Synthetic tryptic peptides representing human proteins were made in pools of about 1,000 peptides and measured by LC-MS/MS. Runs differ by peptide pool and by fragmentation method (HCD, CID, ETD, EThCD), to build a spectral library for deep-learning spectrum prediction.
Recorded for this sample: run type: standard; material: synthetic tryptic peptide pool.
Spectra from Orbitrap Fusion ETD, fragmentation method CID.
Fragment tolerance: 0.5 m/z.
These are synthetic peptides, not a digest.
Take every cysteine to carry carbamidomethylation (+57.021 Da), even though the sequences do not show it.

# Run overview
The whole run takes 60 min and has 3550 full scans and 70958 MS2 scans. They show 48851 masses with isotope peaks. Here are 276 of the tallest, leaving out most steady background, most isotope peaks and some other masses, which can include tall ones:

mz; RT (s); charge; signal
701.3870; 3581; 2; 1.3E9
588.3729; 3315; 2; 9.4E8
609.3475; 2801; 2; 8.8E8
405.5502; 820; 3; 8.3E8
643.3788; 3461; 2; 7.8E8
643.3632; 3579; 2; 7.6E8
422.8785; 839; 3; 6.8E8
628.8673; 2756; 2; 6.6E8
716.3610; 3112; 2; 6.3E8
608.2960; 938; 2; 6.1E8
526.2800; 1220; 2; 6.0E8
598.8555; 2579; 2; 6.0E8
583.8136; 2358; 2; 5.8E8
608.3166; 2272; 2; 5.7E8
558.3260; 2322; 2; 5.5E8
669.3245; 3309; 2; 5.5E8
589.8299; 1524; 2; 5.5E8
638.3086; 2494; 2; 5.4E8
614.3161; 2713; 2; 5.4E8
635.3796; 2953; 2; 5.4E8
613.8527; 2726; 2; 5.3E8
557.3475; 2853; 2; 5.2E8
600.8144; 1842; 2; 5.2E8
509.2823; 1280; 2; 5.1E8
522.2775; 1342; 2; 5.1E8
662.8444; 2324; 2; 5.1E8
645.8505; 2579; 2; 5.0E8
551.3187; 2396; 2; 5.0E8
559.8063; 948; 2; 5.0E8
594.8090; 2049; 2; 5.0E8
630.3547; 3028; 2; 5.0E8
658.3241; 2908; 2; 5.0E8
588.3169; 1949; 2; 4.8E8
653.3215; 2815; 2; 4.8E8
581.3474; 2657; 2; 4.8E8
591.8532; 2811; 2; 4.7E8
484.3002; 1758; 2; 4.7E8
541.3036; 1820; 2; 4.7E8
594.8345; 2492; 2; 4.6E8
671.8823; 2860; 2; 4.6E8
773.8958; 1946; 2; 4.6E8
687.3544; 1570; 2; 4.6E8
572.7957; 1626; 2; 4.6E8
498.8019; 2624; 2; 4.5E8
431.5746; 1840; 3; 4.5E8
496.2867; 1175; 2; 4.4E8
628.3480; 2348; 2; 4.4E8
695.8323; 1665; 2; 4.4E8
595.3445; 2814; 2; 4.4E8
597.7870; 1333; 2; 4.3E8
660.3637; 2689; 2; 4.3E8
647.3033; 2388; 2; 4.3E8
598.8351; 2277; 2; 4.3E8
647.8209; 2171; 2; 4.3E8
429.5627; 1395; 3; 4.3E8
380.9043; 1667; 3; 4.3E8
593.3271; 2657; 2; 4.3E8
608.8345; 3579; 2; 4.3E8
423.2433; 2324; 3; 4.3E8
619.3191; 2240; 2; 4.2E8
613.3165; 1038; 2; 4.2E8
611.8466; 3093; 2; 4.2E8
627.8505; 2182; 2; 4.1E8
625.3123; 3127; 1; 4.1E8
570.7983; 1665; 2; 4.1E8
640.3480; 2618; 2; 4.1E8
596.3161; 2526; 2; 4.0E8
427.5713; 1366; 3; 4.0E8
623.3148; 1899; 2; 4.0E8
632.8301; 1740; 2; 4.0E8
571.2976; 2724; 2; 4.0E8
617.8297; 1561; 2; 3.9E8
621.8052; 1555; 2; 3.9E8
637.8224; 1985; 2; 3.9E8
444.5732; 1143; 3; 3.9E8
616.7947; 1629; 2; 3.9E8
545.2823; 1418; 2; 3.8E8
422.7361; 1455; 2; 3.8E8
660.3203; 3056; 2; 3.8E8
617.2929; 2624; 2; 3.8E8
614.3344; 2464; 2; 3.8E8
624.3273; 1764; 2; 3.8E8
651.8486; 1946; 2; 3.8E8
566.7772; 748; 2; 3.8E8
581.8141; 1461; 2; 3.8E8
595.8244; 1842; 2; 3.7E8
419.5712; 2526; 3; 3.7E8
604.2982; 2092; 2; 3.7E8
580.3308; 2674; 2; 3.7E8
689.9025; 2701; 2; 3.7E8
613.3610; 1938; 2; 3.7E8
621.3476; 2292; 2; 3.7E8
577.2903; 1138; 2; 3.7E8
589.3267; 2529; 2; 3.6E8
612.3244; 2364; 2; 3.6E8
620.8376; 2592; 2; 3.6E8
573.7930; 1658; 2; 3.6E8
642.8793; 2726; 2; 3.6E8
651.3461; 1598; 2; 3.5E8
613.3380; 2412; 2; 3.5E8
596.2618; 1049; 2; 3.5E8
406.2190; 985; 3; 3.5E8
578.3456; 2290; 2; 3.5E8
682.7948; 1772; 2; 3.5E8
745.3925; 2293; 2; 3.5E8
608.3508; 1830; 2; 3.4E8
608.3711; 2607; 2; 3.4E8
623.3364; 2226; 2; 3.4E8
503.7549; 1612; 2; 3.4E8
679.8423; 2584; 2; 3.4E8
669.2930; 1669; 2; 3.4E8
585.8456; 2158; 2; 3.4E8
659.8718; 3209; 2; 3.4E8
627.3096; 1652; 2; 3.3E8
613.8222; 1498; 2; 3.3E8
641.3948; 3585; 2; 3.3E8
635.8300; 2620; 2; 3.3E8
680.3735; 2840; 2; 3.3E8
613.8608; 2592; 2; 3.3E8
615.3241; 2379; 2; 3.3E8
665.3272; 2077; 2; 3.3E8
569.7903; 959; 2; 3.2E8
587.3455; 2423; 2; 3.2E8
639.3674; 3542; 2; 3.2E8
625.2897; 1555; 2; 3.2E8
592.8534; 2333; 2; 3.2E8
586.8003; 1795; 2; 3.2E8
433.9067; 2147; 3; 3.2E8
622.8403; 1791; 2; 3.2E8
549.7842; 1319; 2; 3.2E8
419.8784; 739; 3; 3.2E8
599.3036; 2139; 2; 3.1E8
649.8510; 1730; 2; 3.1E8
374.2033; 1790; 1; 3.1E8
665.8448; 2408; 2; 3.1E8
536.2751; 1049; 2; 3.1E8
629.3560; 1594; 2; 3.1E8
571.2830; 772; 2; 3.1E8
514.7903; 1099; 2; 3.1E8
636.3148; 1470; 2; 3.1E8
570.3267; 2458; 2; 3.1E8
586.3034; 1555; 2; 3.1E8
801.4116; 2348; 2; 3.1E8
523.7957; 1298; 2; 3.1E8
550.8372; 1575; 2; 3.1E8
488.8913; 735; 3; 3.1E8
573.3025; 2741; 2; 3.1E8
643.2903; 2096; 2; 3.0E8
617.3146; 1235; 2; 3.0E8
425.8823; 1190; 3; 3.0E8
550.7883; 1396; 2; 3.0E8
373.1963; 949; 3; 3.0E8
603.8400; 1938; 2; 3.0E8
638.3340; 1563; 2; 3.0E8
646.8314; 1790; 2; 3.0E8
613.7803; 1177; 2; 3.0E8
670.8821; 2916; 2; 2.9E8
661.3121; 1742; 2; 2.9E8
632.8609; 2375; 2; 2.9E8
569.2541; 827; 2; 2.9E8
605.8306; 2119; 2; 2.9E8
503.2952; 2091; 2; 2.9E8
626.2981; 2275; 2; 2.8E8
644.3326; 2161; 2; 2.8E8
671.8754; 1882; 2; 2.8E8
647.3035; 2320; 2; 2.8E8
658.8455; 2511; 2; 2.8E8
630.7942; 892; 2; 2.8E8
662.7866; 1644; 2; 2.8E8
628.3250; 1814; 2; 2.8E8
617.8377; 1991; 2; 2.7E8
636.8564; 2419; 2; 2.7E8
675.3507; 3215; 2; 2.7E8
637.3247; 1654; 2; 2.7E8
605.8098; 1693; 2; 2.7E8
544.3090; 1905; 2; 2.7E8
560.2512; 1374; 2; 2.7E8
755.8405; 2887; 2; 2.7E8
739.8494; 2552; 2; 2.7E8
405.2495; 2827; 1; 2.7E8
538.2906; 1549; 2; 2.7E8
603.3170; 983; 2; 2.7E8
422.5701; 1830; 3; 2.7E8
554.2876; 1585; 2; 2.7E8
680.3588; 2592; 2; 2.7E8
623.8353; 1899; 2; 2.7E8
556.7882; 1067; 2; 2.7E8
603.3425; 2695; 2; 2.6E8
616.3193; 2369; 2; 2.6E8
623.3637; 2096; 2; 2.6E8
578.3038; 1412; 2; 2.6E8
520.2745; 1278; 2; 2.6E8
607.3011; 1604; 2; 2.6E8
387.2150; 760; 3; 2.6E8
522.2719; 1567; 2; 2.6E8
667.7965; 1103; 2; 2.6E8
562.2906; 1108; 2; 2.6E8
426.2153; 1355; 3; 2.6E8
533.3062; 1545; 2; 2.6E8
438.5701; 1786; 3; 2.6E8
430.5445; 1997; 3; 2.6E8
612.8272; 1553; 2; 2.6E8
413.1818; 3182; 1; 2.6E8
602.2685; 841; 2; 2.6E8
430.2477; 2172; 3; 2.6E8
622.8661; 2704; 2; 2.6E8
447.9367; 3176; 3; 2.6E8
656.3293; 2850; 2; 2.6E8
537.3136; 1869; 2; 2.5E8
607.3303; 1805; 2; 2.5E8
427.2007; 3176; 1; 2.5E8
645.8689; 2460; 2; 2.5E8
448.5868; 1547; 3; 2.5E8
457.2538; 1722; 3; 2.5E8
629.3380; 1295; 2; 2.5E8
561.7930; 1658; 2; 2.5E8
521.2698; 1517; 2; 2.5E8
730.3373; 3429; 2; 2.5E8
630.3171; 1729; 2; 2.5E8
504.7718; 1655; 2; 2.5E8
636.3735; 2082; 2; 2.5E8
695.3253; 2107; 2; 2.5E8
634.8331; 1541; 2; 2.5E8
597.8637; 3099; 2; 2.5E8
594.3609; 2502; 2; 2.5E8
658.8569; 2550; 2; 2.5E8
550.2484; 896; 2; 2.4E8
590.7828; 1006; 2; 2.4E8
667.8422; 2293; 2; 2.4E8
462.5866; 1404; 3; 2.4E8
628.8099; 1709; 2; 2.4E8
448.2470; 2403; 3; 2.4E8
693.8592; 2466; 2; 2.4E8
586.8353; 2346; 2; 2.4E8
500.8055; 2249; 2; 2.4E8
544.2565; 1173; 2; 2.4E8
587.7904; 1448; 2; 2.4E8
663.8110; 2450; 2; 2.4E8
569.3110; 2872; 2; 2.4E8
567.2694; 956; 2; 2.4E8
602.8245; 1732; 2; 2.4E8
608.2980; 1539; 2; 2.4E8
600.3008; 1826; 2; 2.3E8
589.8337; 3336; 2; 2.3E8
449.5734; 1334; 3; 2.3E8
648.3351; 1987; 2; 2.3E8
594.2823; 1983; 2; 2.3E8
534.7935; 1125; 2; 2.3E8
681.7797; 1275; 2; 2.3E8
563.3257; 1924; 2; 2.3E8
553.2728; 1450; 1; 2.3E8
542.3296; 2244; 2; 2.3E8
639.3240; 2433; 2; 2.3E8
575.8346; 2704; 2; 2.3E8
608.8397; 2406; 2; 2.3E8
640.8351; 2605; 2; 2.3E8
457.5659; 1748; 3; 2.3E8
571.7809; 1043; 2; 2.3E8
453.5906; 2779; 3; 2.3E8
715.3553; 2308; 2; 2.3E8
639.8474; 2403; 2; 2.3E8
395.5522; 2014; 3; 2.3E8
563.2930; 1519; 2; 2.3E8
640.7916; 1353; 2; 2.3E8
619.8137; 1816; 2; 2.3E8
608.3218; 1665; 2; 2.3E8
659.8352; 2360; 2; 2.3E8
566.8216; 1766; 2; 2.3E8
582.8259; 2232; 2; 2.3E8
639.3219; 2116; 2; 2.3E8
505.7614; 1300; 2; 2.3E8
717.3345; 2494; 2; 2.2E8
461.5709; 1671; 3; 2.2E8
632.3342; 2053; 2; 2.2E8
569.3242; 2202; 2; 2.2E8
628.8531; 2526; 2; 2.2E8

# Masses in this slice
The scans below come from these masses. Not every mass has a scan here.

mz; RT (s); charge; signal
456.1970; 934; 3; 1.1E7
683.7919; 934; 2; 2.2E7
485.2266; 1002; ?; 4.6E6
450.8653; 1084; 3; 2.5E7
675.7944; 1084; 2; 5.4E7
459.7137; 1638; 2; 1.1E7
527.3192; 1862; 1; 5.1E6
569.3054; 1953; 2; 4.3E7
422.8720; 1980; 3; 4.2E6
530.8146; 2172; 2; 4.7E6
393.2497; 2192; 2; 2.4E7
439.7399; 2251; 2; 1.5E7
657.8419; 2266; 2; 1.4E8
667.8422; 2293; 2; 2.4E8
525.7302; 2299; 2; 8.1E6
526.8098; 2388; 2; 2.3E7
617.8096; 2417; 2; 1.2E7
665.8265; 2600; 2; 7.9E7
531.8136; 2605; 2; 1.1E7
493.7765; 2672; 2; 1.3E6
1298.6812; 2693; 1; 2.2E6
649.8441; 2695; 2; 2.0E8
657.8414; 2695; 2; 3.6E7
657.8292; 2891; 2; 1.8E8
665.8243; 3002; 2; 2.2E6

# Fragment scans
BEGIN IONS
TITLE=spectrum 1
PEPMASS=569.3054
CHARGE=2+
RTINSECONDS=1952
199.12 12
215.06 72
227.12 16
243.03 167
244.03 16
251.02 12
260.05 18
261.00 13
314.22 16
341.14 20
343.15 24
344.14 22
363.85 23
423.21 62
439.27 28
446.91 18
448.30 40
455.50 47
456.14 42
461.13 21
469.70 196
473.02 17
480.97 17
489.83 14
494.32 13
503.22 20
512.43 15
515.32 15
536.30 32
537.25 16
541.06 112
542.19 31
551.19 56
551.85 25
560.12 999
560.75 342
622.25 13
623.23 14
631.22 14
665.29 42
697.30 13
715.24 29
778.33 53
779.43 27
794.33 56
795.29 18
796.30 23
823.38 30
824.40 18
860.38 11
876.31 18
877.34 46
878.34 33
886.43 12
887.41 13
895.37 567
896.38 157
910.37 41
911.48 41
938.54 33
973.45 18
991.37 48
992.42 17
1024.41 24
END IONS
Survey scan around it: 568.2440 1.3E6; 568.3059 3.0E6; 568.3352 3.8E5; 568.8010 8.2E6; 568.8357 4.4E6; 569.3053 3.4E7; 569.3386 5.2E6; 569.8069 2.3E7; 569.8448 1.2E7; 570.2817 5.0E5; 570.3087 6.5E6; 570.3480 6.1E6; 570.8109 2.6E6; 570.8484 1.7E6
Peak identities: 560.12 -> parent-18^2, 895.37 -> y7, 243.03 -> b2, 896.38 -> y7 13C, 215.06 -> a2, 423.21 -> y3, 794.33 -> y6, 991.37 -> b8, 877.34 -> y7-18, 665.29 -> y5, 456.14 -> b4-17, 448.30 -> y7^2, 536.30 -> y4, 715.24 -> b6, 1024.41 -> y8, 344.14 -> b3, 795.29 -> y6 13C, 992.42 -> b8 13C
Candidate: LETEEIYIK
ID confidence: confident, 99%

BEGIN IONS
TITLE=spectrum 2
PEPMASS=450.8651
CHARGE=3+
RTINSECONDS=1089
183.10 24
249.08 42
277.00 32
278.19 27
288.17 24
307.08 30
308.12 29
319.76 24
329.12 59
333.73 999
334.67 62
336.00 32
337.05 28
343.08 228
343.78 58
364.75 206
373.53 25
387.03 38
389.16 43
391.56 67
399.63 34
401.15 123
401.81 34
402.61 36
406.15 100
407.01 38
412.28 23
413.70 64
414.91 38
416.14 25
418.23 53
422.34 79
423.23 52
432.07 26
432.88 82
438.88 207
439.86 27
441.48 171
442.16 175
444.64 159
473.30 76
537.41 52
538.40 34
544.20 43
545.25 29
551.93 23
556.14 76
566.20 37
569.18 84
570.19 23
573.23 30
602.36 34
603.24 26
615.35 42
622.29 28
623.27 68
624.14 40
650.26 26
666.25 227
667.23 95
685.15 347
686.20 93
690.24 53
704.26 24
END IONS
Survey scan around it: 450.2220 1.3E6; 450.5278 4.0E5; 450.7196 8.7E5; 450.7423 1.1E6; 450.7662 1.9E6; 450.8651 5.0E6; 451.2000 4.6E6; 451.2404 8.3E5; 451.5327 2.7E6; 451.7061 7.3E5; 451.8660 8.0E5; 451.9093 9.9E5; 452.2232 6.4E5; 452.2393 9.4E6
Peak identities: 333.73 -> y5^2, 685.15 -> b6, 343.08 -> b6^2, 666.25 -> y5, 406.15 -> y3, 667.23 -> y5 13C, 686.20 -> b6 13C, 569.18 -> y4, 556.14 -> b5, 407.01 -> y3 13C, 307.08 -> y2, 570.19 -> y4 13C
Candidate: MHTGEEPYVCK
ID confidence: confident, 99%

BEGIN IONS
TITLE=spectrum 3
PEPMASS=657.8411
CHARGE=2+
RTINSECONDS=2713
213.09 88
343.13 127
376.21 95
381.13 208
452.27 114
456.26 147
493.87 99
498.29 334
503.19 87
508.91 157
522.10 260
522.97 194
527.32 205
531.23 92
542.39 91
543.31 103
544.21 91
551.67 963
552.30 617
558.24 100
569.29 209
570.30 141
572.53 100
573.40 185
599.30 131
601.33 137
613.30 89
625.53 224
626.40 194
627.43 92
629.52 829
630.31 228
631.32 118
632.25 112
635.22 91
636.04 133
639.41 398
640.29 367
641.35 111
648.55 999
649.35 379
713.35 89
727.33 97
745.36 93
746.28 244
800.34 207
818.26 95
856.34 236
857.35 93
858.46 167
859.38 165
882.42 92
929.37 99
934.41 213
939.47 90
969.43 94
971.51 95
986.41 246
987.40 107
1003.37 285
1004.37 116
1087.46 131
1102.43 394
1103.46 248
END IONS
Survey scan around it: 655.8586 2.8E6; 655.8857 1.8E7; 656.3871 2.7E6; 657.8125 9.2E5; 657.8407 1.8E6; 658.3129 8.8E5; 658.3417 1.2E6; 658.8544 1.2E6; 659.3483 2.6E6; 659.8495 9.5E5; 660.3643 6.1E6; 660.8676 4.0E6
Peak identities: 648.55 -> parent-18^2, 551.67 -> y9^2, 1102.43 -> y9, 1003.37 -> y8, 1103.46 -> y9 13C, 856.34 -> y7, 934.41 -> b8, 381.13 -> y3, 601.33 -> y10^2, 599.30 -> y5, 452.27 -> y4, 727.33 -> y6, 857.35 -> y7 13C, 213.09 -> b2
Candidate: LVVM(ox)EQFASFK
ID confidence: confident, 99%

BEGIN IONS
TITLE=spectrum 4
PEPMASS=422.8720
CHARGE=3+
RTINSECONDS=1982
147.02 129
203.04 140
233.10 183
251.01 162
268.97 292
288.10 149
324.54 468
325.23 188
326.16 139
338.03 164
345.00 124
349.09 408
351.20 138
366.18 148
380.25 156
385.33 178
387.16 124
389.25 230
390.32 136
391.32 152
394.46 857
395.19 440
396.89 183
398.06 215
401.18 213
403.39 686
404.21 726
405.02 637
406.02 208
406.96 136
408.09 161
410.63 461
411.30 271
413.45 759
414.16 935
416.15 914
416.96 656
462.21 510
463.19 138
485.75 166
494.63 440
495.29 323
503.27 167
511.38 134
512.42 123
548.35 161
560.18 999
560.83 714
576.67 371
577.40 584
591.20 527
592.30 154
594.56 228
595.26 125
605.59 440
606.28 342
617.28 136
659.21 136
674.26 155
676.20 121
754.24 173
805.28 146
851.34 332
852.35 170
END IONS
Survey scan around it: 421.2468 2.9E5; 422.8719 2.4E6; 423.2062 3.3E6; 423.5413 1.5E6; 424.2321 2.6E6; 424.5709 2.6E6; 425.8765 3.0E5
Peak identities: 560.18 -> y9^2, 416.15 -> b3, 560.83 -> b9^2, 403.39 -> b6^2, 591.20 -> y5, 462.21 -> y4, 494.63 -> y8^2, 349.09 -> y3, 851.34 -> y7, 398.06 -> b3-18, 754.24 -> y6, 852.35 -> y7 13C, 251.01 -> a2, 592.30 -> y5 13C, 805.28 -> b6, 463.19 -> y4 13C, 147.02 -> y1, 676.20 -> b5
Candidate: FMHPYELMAK
ID confidence: confident, 99%

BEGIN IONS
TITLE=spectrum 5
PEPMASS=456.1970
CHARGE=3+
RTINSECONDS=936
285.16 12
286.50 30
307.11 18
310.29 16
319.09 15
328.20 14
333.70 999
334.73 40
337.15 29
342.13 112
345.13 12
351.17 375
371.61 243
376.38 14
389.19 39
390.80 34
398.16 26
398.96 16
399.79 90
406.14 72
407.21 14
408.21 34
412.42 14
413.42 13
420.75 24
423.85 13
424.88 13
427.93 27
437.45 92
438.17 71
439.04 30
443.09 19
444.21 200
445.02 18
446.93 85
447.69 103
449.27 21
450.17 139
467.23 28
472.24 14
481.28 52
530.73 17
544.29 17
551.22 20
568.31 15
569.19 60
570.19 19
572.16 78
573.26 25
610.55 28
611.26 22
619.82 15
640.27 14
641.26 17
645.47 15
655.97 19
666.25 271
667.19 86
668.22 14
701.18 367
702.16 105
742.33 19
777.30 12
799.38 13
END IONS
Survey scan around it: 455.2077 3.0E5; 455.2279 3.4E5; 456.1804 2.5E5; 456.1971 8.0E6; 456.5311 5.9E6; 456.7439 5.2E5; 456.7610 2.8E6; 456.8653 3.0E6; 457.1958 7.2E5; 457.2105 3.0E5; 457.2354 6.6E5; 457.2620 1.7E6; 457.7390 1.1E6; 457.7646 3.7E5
Compared with scan 2, the neutral mass is about 16.00 Da heavier. The peaks in common include scan 2's y3, y4, y5 and y5^2. Shifted by that mass, divided by the ion's charge: that scan's b5 to 572.16, b6 to 701.18, b6^2 to 351.17.
Peak identities: 333.70 -> y5^2, 351.17 -> b6^2, 701.18 -> b6, 666.25 -> y5, 450.17 -> parent-18^3, 342.13 -> b6-18^2, 702.16 -> b6 13C, 399.79 -> b7^2, 667.19 -> y5 13C, 572.16 -> b5, 406.14 -> y3, 569.19 -> y4, 481.28 -> b8^2, 286.50 -> b5^2, 398.16 -> y6^2, 573.26 -> b5 13C, 551.22 -> y4-18, 570.19 -> y4 13C, 407.21 -> y3 13C
Candidate: M(ox)HTGEEPYVCK
ID confidence: confident, 99%

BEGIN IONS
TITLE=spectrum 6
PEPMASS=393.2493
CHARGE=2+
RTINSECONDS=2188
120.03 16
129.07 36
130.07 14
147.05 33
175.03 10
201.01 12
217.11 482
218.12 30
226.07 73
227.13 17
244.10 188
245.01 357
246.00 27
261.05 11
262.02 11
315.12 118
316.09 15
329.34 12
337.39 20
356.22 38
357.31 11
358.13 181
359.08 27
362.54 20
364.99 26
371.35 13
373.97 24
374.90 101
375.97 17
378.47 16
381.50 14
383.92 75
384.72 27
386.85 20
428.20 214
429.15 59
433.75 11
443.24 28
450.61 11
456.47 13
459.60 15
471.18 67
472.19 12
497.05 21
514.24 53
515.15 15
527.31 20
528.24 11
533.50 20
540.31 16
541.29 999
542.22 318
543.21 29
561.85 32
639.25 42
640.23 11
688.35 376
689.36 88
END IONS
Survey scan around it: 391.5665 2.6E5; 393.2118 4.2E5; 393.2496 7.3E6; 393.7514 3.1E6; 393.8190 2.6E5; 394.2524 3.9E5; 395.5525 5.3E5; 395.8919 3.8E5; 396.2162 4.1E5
Peak identities: 541.29 -> y5, 217.11 -> a2, 688.35 -> y6, 245.01 -> b2, 428.20 -> y4, 244.10 -> y2, 358.13 -> b3, 315.12 -> y3, 689.36 -> y6 13C, 226.07 -> y2-18, 471.18 -> b4, 429.15 -> y4 13C, 514.24 -> a5, 639.25 -> b6, 129.07 -> y1-18, 147.05 -> y1, 443.24 -> a4, 359.08 -> b3 13C, 472.19 -> b4 13C, 640.23 -> b6 13C
Candidate: PFLLAPK
ID confidence: confident, 99%

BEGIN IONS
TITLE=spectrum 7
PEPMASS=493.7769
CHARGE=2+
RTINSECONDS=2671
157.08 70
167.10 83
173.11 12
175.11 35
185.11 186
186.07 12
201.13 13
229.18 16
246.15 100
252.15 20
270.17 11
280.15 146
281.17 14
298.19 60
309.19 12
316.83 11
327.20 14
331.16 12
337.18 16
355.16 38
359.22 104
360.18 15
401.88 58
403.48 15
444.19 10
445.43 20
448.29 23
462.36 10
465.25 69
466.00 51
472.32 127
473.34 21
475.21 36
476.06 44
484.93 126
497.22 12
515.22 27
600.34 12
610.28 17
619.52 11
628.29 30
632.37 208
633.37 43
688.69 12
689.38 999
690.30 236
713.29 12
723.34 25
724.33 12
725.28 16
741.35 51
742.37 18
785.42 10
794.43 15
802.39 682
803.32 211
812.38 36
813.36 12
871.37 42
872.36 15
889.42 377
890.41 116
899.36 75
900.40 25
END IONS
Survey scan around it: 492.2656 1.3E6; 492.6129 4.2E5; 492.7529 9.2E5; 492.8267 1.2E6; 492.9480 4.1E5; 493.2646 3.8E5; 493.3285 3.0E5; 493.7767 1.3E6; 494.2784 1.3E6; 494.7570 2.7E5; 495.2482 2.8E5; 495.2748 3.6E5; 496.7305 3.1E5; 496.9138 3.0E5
Peak identities: 689.38 -> y6, 802.39 -> y7, 889.42 -> y8, 690.30 -> y6 13C, 803.32 -> y7 13C, 632.37 -> y5, 185.11 -> b2, 280.15 -> b3-18, 472.32 -> y4, 484.93 -> parent-18^2, 890.41 -> y8 13C, 359.22 -> y3, 246.15 -> y2, 167.10 -> b2-18, 298.19 -> b3, 401.88 -> y7^2, 741.35 -> b7, 633.37 -> y5 13C, 355.16 -> b4, 812.38 -> b8, 175.11 -> y1, 628.29 -> b6, 515.22 -> b5, 723.34 -> b7-18, 473.34 -> y4 13C, 742.37 -> b7 13C, 360.18 -> y3 13C, 724.33 -> b7-18 13C, 813.36 -> b8 13C
Candidate: PSIGCLLAR
ID confidence: confident, 99%

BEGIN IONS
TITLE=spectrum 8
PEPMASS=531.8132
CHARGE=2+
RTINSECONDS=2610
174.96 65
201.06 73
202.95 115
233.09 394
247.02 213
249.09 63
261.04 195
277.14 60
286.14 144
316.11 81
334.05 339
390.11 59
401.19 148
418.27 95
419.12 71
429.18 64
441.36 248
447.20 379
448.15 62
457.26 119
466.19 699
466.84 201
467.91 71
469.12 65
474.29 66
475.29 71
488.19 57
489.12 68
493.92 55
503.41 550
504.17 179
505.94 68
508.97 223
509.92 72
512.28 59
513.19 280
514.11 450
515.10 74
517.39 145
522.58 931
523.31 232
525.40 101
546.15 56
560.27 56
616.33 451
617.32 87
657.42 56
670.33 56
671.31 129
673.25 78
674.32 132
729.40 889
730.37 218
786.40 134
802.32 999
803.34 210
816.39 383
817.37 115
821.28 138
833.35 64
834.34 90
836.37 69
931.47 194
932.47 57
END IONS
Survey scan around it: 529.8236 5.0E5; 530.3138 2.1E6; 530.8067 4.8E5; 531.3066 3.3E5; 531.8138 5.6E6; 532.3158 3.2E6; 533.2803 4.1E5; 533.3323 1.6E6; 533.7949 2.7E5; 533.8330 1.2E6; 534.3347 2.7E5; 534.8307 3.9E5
Peak identities: 802.32 -> y7, 522.58 -> parent-18^2, 729.40 -> b6, 466.19 -> b8^2, 616.33 -> b5, 233.09 -> a2, 816.39 -> b7, 447.20 -> y4, 334.05 -> y3, 730.37 -> b6 13C, 247.02 -> y2, 803.34 -> y7 13C, 261.04 -> b2, 931.47 -> b8, 674.32 -> y6, 817.37 -> b7 13C, 617.32 -> b5 13C, 316.11 -> y3-18, 429.18 -> y4-18, 448.15 -> y4 13C, 932.47 -> b8 13C, 546.15 -> y5
Candidate: FIKQVLSDL
ID confidence: confident, 99%

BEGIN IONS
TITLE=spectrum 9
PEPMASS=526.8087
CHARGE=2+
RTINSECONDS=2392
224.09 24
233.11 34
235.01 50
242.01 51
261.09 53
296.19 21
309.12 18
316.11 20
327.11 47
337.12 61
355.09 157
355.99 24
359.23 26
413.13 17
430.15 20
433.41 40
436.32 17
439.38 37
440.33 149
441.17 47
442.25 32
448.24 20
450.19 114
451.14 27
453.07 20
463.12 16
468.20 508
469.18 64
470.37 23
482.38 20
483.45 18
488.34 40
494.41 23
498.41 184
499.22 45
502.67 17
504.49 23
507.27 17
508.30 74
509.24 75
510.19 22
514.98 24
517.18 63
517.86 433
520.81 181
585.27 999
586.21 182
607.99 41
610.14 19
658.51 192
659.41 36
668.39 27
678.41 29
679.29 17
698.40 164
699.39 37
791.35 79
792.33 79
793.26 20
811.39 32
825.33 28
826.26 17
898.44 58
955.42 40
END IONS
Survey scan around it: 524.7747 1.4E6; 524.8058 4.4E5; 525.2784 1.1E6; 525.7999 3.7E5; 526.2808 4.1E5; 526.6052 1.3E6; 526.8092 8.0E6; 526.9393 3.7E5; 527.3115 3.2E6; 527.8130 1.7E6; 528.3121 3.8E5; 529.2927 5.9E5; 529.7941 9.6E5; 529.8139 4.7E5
Peak identities: 585.27 -> y5, 468.20 -> b5, 517.86 -> parent-18^2, 586.21 -> y5 13C, 698.40 -> y6, 355.09 -> b4, 450.19 -> b5-18, 469.18 -> b5 13C, 337.12 -> b4-18, 898.44 -> y8, 242.01 -> b3, 327.11 -> a4, 488.34 -> y4, 955.42 -> y9, 699.39 -> y6 13C, 811.39 -> y7, 451.14 -> b5-18 13C, 359.23 -> y3, 355.99 -> b4 13C, 224.09 -> b3-18
Candidate: PGSLIPEALR
ID confidence: confident, 99%

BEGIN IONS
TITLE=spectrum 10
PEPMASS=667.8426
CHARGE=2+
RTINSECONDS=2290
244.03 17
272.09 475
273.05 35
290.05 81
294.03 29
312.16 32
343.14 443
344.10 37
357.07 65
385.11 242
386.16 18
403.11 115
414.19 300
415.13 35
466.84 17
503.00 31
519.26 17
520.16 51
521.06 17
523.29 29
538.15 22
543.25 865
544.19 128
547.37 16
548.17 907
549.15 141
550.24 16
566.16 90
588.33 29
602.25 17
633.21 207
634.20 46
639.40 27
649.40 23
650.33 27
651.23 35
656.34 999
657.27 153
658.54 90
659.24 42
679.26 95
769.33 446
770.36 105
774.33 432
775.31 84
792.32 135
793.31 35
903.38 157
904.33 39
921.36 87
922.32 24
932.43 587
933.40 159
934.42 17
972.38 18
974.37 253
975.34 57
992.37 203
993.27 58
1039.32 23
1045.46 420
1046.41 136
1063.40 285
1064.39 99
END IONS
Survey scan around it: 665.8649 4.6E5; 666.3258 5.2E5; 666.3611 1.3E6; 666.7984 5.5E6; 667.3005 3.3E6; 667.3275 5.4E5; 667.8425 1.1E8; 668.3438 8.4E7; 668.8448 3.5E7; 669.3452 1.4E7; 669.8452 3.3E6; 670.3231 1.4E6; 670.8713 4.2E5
Peak identities: 656.34 -> y6, 548.17 -> b4-18, 543.25 -> y5, 932.43 -> y8, 272.09 -> y2, 769.33 -> y7, 343.14 -> y3, 774.33 -> b6-18, 1045.46 -> y9, 414.19 -> y4, 1063.40 -> b9, 974.37 -> b8-18, 385.11 -> b3-18, 992.37 -> b8, 933.40 -> y8 13C, 903.38 -> b7-18, 657.27 -> y6 13C, 549.15 -> b4-18 13C, 1046.41 -> y9 13C, 792.32 -> b6, 544.19 -> y5 13C, 403.11 -> b3, 770.36 -> y7 13C, 1064.39 -> b9 13C, 679.26 -> b5, 566.16 -> b4, 921.36 -> b7, 775.31 -> b6-18 13C, 290.05 -> b2, 993.27 -> b8 13C, 975.34 -> b8-18 13C, 904.33 -> b7-18 13C, 651.23 -> a5, 415.13 -> y4 13C, 793.31 -> b6 13C, 523.29 -> y9^2, 639.40 -> y6-17, 922.32 -> b7 13C, 538.15 -> a4, 386.16 -> b3-18 13C
Candidate: ECIYIIEAAPR
ID confidence: tentative, 50%
Next best: ECIYILEAAPR, tentative, 50%
The I/L forms fit the peaks equally well.

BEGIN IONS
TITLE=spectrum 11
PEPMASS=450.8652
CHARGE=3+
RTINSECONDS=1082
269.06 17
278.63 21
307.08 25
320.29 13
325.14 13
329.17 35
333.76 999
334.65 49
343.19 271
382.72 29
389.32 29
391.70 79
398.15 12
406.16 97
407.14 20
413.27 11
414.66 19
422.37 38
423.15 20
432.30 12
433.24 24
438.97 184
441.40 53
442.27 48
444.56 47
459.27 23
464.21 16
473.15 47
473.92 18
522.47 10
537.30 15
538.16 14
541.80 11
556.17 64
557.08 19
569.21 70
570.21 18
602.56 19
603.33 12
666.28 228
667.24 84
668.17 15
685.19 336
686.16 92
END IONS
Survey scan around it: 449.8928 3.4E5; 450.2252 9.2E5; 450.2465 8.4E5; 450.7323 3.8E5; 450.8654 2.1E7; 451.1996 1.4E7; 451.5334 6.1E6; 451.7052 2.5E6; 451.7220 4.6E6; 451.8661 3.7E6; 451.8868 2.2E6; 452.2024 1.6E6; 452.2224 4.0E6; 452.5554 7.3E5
The same precursor as scan 2 and at about the same time. The peaks in common include that scan's b5, b6, b6^2, y2, y3, y4, y5 and y5^2.
Peak identities: 333.76 -> y5^2, 685.19 -> b6, 343.19 -> b6^2, 666.28 -> y5, 406.16 -> y3, 686.16 -> b6 13C, 391.70 -> b7^2, 569.21 -> y4, 556.17 -> b5, 473.15 -> b8^2, 307.08 -> y2, 278.63 -> b5^2, 407.14 -> y3 13C, 557.08 -> b5 13C, 570.21 -> y4 13C
Candidate: MHTGEEPYVCK
ID confidence: confident, 99%

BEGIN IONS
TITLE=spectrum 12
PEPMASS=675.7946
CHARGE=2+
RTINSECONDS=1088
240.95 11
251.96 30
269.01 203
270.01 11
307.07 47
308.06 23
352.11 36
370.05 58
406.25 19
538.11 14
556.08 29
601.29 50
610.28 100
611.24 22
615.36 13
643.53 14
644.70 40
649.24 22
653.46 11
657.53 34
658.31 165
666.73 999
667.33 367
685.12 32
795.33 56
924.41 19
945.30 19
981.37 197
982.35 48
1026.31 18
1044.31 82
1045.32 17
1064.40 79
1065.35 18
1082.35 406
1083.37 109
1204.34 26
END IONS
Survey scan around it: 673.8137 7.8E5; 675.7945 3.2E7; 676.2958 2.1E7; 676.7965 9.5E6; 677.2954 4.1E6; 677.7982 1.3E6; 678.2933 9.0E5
Same neutral mass as scan 11, in a different charge state and at about the same time. The peaks in common include that scan's b5, b6 and y2.
Peak identities: 666.73 -> parent-18^2, 1082.35 -> y9, 269.01 -> b2, 981.37 -> y8, 1083.37 -> y9 13C, 610.28 -> y10^2, 1044.31 -> b9, 1064.40 -> y9-18, 370.05 -> b3, 795.33 -> y6, 601.29 -> y10-18^2, 982.35 -> y8 13C, 307.07 -> y2, 352.11 -> b3-18, 685.12 -> b6, 251.96 -> b2-17, 556.08 -> b5, 1204.34 -> b10, 649.24 -> y5-17, 945.30 -> b8, 1026.31 -> b9-18, 1045.32 -> b9 13C, 538.11 -> b5-18
Candidate: MHTGEEPYVCK
ID confidence: confident, 99%

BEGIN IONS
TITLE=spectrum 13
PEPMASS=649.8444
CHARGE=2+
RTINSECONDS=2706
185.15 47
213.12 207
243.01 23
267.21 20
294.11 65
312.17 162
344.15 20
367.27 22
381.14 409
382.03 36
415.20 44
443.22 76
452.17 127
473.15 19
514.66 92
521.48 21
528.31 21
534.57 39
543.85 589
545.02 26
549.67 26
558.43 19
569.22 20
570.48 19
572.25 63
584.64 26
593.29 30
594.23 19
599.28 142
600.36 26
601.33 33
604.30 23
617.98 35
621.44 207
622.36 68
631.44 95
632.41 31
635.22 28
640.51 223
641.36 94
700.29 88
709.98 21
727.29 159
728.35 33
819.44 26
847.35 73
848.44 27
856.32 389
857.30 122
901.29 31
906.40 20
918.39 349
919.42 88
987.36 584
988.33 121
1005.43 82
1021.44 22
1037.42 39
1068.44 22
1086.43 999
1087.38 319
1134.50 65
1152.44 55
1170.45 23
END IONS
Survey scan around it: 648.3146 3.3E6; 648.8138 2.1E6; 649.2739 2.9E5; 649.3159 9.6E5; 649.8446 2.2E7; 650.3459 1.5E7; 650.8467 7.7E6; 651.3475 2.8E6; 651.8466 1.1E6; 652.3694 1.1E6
Against scan 3, this peptide measures about 15.99 Da lighter. The peaks in common include that scan's b2, y3, y4, y5, y6 and y7. Shifted by that mass, divided by the ion's charge: that scan's b8 to 918.39, y8 to 987.36, y9 to 1086.43, y9^2 to 543.85, y10^2 to 593.29.
Peak identities: 1086.43 -> y9, 543.85 -> y9^2, 987.36 -> y8, 381.14 -> y3, 856.32 -> y7, 918.39 -> b8, 1087.38 -> y9 13C, 213.12 -> b2, 312.17 -> b3, 727.29 -> y6, 599.28 -> y5, 452.17 -> y4, 857.30 -> y7 13C, 988.33 -> y8 13C, 919.42 -> b8 13C, 700.29 -> b6, 1005.43 -> b9, 443.22 -> b4, 847.35 -> b7, 1134.50 -> b10-18, 572.25 -> b5, 1152.44 -> b10, 185.15 -> a2, 415.20 -> a4, 382.03 -> y3 13C, 728.35 -> y6 13C, 901.29 -> b8-17, 593.29 -> y10^2, 848.44 -> b7 13C, 819.44 -> a7, 600.36 -> y5 13C, 1068.44 -> y9-18
Candidate: LVVMEQFASFK
ID confidence: confident, 99%

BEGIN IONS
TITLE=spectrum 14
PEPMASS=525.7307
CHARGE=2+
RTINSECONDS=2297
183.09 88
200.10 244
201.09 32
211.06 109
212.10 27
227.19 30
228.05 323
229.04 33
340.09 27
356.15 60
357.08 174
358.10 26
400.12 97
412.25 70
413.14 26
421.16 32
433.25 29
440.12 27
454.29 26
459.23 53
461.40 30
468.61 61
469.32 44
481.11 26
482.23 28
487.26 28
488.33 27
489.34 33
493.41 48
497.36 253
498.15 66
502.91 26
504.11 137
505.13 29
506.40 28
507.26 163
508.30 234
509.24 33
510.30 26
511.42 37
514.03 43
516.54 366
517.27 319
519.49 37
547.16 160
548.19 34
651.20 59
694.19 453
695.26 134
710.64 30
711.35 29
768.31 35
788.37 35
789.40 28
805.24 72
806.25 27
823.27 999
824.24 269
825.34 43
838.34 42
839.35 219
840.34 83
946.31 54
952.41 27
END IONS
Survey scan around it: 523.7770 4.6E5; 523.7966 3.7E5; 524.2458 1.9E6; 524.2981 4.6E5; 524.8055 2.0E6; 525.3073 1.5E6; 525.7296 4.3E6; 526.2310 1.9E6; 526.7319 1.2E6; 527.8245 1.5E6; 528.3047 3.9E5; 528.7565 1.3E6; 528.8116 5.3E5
Peak identities: 823.27 -> y6, 694.19 -> y5, 516.54 -> parent-18^2, 228.05 -> b2, 824.24 -> y6 13C, 200.10 -> a2, 357.08 -> b3, 547.16 -> y4, 504.11 -> b4, 695.26 -> y5 13C, 211.06 -> b2-17, 400.12 -> y3, 805.24 -> y6-18, 468.61 -> y7^2, 651.20 -> b5, 788.37 -> b6, 548.19 -> y4 13C, 505.13 -> b4 13C, 340.09 -> b3-17, 806.25 -> y6-18 13C, 358.10 -> b3 13C
Candidate: NLEFFHED
ID confidence: confident, 99%

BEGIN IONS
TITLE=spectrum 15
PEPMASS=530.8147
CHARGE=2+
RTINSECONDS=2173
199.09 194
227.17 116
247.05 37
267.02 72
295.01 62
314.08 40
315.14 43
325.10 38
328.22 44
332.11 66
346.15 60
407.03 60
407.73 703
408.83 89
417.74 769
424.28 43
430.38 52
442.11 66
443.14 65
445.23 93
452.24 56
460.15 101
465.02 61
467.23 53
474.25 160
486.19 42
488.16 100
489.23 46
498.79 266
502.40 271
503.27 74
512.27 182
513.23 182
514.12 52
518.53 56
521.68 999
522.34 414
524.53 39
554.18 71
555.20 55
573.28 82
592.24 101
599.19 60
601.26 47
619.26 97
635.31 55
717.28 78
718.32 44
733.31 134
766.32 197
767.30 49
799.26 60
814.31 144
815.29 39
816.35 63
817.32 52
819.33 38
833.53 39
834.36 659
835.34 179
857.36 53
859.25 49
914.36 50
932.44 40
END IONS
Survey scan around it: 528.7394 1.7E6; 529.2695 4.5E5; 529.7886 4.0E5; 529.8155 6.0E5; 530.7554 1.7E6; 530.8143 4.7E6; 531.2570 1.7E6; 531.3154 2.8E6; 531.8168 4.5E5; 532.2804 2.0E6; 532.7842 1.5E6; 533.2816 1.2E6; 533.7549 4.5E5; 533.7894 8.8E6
Peak identities: 521.68 -> parent-18^2, 417.74 -> y7^2, 834.36 -> y7, 199.09 -> a2, 835.34 -> y7 13C, 474.25 -> y8^2, 733.31 -> y6, 227.17 -> b2, 460.15 -> y4, 488.16 -> b4, 573.28 -> y5, 332.11 -> y3, 816.35 -> y7-18, 857.36 -> b7, 914.36 -> b8, 601.26 -> b5, 328.22 -> b3, 315.14 -> y3-17, 314.08 -> y3-18
Candidate: LITCLKQGK
ID confidence: confident, 99%

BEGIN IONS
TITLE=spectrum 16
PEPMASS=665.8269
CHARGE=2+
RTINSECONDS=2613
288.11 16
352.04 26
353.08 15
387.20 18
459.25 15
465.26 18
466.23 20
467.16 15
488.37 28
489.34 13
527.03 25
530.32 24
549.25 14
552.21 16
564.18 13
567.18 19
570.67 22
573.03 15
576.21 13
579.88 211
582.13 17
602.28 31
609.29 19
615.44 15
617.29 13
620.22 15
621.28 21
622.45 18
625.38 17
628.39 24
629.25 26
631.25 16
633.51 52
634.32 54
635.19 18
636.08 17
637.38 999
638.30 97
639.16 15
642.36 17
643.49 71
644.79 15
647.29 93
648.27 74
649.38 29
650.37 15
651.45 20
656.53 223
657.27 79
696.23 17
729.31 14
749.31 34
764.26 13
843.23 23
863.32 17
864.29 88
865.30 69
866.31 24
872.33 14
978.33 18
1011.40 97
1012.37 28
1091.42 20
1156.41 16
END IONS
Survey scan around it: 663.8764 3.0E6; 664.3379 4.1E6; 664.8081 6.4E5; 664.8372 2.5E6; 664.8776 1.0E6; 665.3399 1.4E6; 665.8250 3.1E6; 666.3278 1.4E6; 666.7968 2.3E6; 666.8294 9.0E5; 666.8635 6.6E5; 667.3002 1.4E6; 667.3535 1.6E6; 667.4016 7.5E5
Peak identities: 656.53 -> parent-18^2, 579.88 -> y9^2, 1011.40 -> y8, 864.29 -> y7, 749.31 -> y6, 602.28 -> y5, 1012.37 -> y8 13C, 488.37 -> y4, 843.23 -> b7, 570.67 -> y9-18^2
Candidate: TAM(ox)FDFNTVLR
ID confidence: confident, 99%

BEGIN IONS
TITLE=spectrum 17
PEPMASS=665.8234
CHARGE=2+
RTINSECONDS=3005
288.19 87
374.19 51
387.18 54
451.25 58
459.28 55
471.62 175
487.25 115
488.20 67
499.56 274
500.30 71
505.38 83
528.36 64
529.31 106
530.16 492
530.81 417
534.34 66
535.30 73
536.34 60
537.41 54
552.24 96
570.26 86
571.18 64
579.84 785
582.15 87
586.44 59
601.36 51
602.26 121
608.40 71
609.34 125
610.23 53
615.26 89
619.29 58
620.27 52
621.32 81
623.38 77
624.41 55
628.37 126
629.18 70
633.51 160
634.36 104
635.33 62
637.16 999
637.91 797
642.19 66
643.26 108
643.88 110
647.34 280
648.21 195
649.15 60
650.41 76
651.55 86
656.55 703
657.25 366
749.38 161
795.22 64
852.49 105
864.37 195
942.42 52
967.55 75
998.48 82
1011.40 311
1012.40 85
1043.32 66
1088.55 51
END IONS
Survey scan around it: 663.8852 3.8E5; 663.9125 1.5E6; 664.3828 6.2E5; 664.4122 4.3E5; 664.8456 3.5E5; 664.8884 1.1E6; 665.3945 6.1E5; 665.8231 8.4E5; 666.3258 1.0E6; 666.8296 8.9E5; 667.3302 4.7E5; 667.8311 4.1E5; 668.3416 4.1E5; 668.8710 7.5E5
The same precursor as scan 16, but 7 min later. Shared peaks include that scan's y5, y6, y7, y8 and y9^2.
Peak identities: 579.84 -> y9^2, 656.55 -> parent-18^2, 1011.40 -> y8, 864.37 -> y7, 749.38 -> y6, 602.26 -> y5, 615.26 -> y10^2, 288.19 -> y2, 582.15 -> b5, 1012.40 -> y8 13C, 1043.32 -> b9, 387.18 -> y3
Candidate: TAM(ox)FDFNTVLR
ID confidence: confident, 99%

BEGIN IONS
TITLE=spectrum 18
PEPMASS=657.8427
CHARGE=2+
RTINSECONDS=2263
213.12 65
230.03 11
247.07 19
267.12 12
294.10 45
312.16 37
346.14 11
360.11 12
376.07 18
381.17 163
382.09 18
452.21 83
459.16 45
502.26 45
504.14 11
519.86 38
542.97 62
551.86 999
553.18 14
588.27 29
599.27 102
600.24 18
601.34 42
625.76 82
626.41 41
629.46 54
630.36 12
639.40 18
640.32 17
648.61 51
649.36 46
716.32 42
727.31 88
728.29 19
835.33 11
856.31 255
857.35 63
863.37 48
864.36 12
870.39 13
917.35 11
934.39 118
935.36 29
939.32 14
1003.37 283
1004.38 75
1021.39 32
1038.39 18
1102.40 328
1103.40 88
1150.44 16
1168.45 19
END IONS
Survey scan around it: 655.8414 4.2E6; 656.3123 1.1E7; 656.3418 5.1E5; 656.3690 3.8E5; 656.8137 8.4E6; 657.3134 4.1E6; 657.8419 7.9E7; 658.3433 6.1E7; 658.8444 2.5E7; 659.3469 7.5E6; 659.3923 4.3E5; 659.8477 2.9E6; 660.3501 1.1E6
Same precursor as scan 3, but 7 min earlier. The peaks in common include that scan's y4, y5, y6, y7, y8, y9, y9^2 and y10^2.
Peak identities: 551.86 -> y9^2, 1102.40 -> y9, 1003.37 -> y8, 856.31 -> y7, 381.17 -> y3, 934.39 -> b8, 599.27 -> y5, 1103.40 -> y9 13C, 727.31 -> y6, 452.21 -> y4, 213.12 -> b2, 857.35 -> y7 13C, 863.37 -> b7, 502.26 -> y8^2, 459.16 -> b4, 601.34 -> y10^2, 716.32 -> b6, 312.16 -> b3, 1021.39 -> b9, 935.36 -> b8 13C, 588.27 -> b5, 728.29 -> y6 13C, 382.09 -> y3 13C, 600.24 -> y5 13C, 864.36 -> b7 13C
Candidate: LVVM(ox)EQFASFK
ID confidence: confident, 99%

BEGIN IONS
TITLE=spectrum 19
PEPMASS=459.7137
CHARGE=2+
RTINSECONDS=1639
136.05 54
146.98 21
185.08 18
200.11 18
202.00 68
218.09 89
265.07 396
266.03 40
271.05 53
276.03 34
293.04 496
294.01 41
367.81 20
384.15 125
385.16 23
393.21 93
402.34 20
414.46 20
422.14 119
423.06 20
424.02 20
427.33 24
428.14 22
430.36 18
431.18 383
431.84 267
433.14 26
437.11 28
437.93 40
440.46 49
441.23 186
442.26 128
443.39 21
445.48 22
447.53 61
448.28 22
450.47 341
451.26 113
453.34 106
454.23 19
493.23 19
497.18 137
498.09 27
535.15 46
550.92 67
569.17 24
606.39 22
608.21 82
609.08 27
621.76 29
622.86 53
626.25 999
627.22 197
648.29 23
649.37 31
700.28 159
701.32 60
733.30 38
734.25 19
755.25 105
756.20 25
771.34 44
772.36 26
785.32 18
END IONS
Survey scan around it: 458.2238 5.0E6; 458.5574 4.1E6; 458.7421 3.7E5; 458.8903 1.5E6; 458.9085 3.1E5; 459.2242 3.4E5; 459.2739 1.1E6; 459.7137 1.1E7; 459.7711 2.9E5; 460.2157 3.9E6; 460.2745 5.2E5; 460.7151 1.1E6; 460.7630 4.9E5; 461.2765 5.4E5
Peak identities: 626.25 -> y5, 293.04 -> b2, 265.07 -> a2, 450.47 -> parent-18^2, 627.22 -> y5 13C, 497.18 -> y4, 384.15 -> y3, 422.14 -> b3, 755.25 -> y6, 393.21 -> b6^2, 608.21 -> y5-18, 271.05 -> y2, 535.15 -> b4, 609.08 -> y5-18 13C, 498.09 -> y4 13C, 756.20 -> y6 13C, 648.29 -> b5, 385.16 -> y3 13C, 423.06 -> b3 13C, 785.32 -> b6
Candidate: YEEILHD
ID confidence: confident, 98%

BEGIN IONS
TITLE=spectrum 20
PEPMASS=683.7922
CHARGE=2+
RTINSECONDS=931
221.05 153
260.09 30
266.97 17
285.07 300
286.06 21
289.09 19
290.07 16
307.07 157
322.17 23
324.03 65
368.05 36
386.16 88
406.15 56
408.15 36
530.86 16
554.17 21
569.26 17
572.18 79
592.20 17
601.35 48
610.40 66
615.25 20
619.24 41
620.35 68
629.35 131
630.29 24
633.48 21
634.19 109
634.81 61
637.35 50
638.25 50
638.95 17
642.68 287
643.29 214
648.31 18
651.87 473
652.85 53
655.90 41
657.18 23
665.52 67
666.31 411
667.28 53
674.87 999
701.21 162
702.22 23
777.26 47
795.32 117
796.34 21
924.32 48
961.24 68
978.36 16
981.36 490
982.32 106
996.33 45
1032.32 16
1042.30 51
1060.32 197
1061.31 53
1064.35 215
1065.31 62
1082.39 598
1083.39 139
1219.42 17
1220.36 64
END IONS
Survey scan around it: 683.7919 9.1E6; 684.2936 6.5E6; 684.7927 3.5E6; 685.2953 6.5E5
The same neutral mass as scan 5, at another charge and at about the same time. The peaks in common include scan 5's b5, b6, y3, y4 and y5.
Peak identities: 674.87 -> parent-18^2, 1082.39 -> y9, 981.36 -> y8, 666.31 -> y5, 285.07 -> b2, 1064.35 -> y9-18, 1060.32 -> b9, 701.21 -> b6, 307.07 -> y2, 1083.39 -> y9 13C, 795.32 -> y6, 982.32 -> y8 13C, 386.16 -> b3, 572.18 -> b5, 961.24 -> b8, 610.40 -> y10^2, 1220.36 -> b10, 1065.31 -> y9-18 13C, 406.15 -> y3, 667.28 -> y5 13C, 1061.31 -> b9 13C, 1042.30 -> b9-18, 924.32 -> y7, 777.26 -> y6-18, 368.05 -> b3-18, 702.22 -> b6 13C, 796.34 -> y6 13C, 554.17 -> b5-18, 289.09 -> y2-18, 569.26 -> y4
Candidate: M(ox)HTGEEPYVCK
ID confidence: confident, 99%

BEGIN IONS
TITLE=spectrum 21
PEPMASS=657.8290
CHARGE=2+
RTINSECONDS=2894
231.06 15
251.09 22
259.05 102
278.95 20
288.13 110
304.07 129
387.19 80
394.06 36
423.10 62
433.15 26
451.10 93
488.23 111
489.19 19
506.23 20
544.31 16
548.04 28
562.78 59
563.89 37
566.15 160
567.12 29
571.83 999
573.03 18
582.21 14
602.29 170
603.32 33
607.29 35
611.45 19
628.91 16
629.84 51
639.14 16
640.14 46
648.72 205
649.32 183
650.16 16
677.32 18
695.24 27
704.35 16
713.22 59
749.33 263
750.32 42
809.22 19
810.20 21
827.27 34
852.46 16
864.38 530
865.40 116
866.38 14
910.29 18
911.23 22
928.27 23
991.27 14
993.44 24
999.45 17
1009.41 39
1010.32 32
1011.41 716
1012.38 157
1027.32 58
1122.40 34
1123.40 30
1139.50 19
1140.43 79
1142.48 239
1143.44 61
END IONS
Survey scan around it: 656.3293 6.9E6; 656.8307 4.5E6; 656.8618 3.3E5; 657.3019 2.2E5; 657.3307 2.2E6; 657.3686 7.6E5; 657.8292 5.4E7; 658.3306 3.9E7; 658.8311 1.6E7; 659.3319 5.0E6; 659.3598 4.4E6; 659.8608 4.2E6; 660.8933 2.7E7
Compared with scan 17, this peptide measures about 15.99 Da lighter. Shared peaks include that scan's y2, y3, y5, y6, y7 and y8. Shifted by that mass, divided by the ion's charge: scan 17's b5 to 566.15, b9 to 1027.32, y9^2 to 571.83, y10^2 to 607.29.
Peak identities: 571.83 -> y9^2, 1011.41 -> y8, 864.38 -> y7, 749.33 -> y6, 1142.48 -> y9, 648.72 -> parent-18^2, 602.29 -> y5, 566.15 -> b5, 1012.38 -> y8 13C, 304.07 -> b3, 865.40 -> y7 13C, 488.23 -> y4, 288.13 -> y2, 451.10 -> b4, 387.19 -> y3, 1140.43 -> b10, 423.10 -> a4, 1143.44 -> y9 13C, 713.22 -> b6, 1027.32 -> b9, 750.32 -> y6 13C, 1009.41 -> b9-18, 607.29 -> y10^2, 1122.40 -> b10-18, 827.27 -> b7, 603.32 -> y5 13C, 567.12 -> b5 13C, 548.04 -> b5-18, 695.24 -> b6-18, 433.15 -> b4-18, 993.44 -> y8-18, 928.27 -> b8, 911.23 -> b8-17, 810.20 -> b7-17, 809.22 -> b7-18, 489.19 -> y4 13C, 910.29 -> b8-18
Candidate: TAMFDFNTVLR
ID confidence: confident, 99%

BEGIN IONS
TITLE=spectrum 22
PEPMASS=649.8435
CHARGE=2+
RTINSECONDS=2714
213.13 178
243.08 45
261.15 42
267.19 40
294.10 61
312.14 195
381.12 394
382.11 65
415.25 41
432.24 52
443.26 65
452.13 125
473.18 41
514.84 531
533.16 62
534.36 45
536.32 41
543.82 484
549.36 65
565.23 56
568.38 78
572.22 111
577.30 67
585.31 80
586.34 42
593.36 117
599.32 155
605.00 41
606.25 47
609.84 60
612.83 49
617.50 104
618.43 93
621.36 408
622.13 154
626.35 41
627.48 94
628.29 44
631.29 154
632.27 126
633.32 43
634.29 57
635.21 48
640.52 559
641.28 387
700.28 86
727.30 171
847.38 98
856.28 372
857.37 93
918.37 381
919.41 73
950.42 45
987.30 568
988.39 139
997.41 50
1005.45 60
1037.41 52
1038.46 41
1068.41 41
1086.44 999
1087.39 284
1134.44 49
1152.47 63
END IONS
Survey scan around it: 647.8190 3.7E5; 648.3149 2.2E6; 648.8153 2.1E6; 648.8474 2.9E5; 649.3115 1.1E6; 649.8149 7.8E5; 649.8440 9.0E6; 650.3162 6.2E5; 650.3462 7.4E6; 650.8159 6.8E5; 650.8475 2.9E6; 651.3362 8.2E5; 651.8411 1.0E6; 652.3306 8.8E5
Same precursor as scan 13 and at about the same time. Shared peaks include that scan's y4, y5, y6, y7, y8, y9, y9^2 and y10^2.
Peak identities: 1086.44 -> y9, 987.30 -> y8, 640.52 -> parent-18^2, 543.82 -> y9^2, 381.12 -> y3, 918.37 -> b8, 856.28 -> y7, 1087.39 -> y9 13C, 312.14 -> b3, 213.13 -> b2, 727.30 -> y6, 599.32 -> y5, 452.13 -> y4, 593.36 -> y10^2, 572.22 -> b5, 847.38 -> b7, 857.37 -> y7 13C, 700.28 -> b6, 919.41 -> b8 13C, 443.26 -> b4, 382.11 -> y3 13C, 1152.47 -> b10, 1005.45 -> b9, 1134.44 -> b10-18, 415.25 -> a4, 1068.41 -> y9-18
Candidate: LVVMEQFASFK
ID confidence: confident, 99%

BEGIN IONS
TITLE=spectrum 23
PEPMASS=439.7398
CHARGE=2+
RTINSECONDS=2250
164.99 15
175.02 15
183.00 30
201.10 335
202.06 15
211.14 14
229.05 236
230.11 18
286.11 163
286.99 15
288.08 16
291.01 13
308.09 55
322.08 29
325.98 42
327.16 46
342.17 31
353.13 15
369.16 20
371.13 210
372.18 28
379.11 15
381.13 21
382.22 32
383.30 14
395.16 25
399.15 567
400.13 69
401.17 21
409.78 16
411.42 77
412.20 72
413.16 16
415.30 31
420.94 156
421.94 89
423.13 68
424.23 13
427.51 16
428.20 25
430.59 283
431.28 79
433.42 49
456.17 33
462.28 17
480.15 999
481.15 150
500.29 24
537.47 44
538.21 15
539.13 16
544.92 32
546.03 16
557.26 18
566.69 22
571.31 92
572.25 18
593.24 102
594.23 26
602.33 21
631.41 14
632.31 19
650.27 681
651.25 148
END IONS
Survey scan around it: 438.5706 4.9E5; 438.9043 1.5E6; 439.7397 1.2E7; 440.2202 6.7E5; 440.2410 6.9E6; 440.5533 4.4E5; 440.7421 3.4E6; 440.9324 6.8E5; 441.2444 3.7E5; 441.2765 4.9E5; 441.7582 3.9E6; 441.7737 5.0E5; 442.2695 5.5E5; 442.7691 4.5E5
Peak identities: 480.15 -> y4, 650.27 -> y6, 399.15 -> b4, 201.10 -> a2, 430.59 -> parent-18^2, 229.05 -> b2, 371.13 -> a4, 286.11 -> b3, 481.15 -> y4 13C, 651.25 -> y6 13C, 593.24 -> y5, 400.13 -> b4 13C, 423.13 -> y3, 456.17 -> b5, 322.08 -> y2, 594.23 -> y5 13C, 428.20 -> a5, 381.13 -> b4-18, 424.23 -> y3 13C
Candidate: DLGIGTFR
ID confidence: confident, 99%

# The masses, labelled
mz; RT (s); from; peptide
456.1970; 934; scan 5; M(ox)HTGEEPYVCK
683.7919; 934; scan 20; M(ox)HTGEEPYVCK
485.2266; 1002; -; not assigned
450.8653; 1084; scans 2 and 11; MHTGEEPYVCK
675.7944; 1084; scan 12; MHTGEEPYVCK
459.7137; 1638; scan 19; YEEILHD
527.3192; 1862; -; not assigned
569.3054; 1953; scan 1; LETEEIYIK
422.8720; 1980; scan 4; FMHPYELMAK
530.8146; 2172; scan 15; LITCLKQGK
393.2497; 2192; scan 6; PFLLAPK
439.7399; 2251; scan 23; DLGIGTFR
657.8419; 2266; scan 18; LVVM(ox)EQFASFK
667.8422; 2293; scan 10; ECIYIIEAAPR (I or L uncertain)
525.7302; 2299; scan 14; NLEFFHED
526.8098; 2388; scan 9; PGSLIPEALR
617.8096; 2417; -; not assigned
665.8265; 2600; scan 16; TAM(ox)FDFNTVLR
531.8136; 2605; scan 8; FIKQVLSDL
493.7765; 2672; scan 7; PSIGCLLAR
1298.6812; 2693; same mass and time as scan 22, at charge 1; LVVMEQFASFK
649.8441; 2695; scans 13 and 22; LVVMEQFASFK
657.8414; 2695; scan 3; LVVM(ox)EQFASFK
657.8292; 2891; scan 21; TAMFDFNTVLR
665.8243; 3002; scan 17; TAM(ox)FDFNTVLR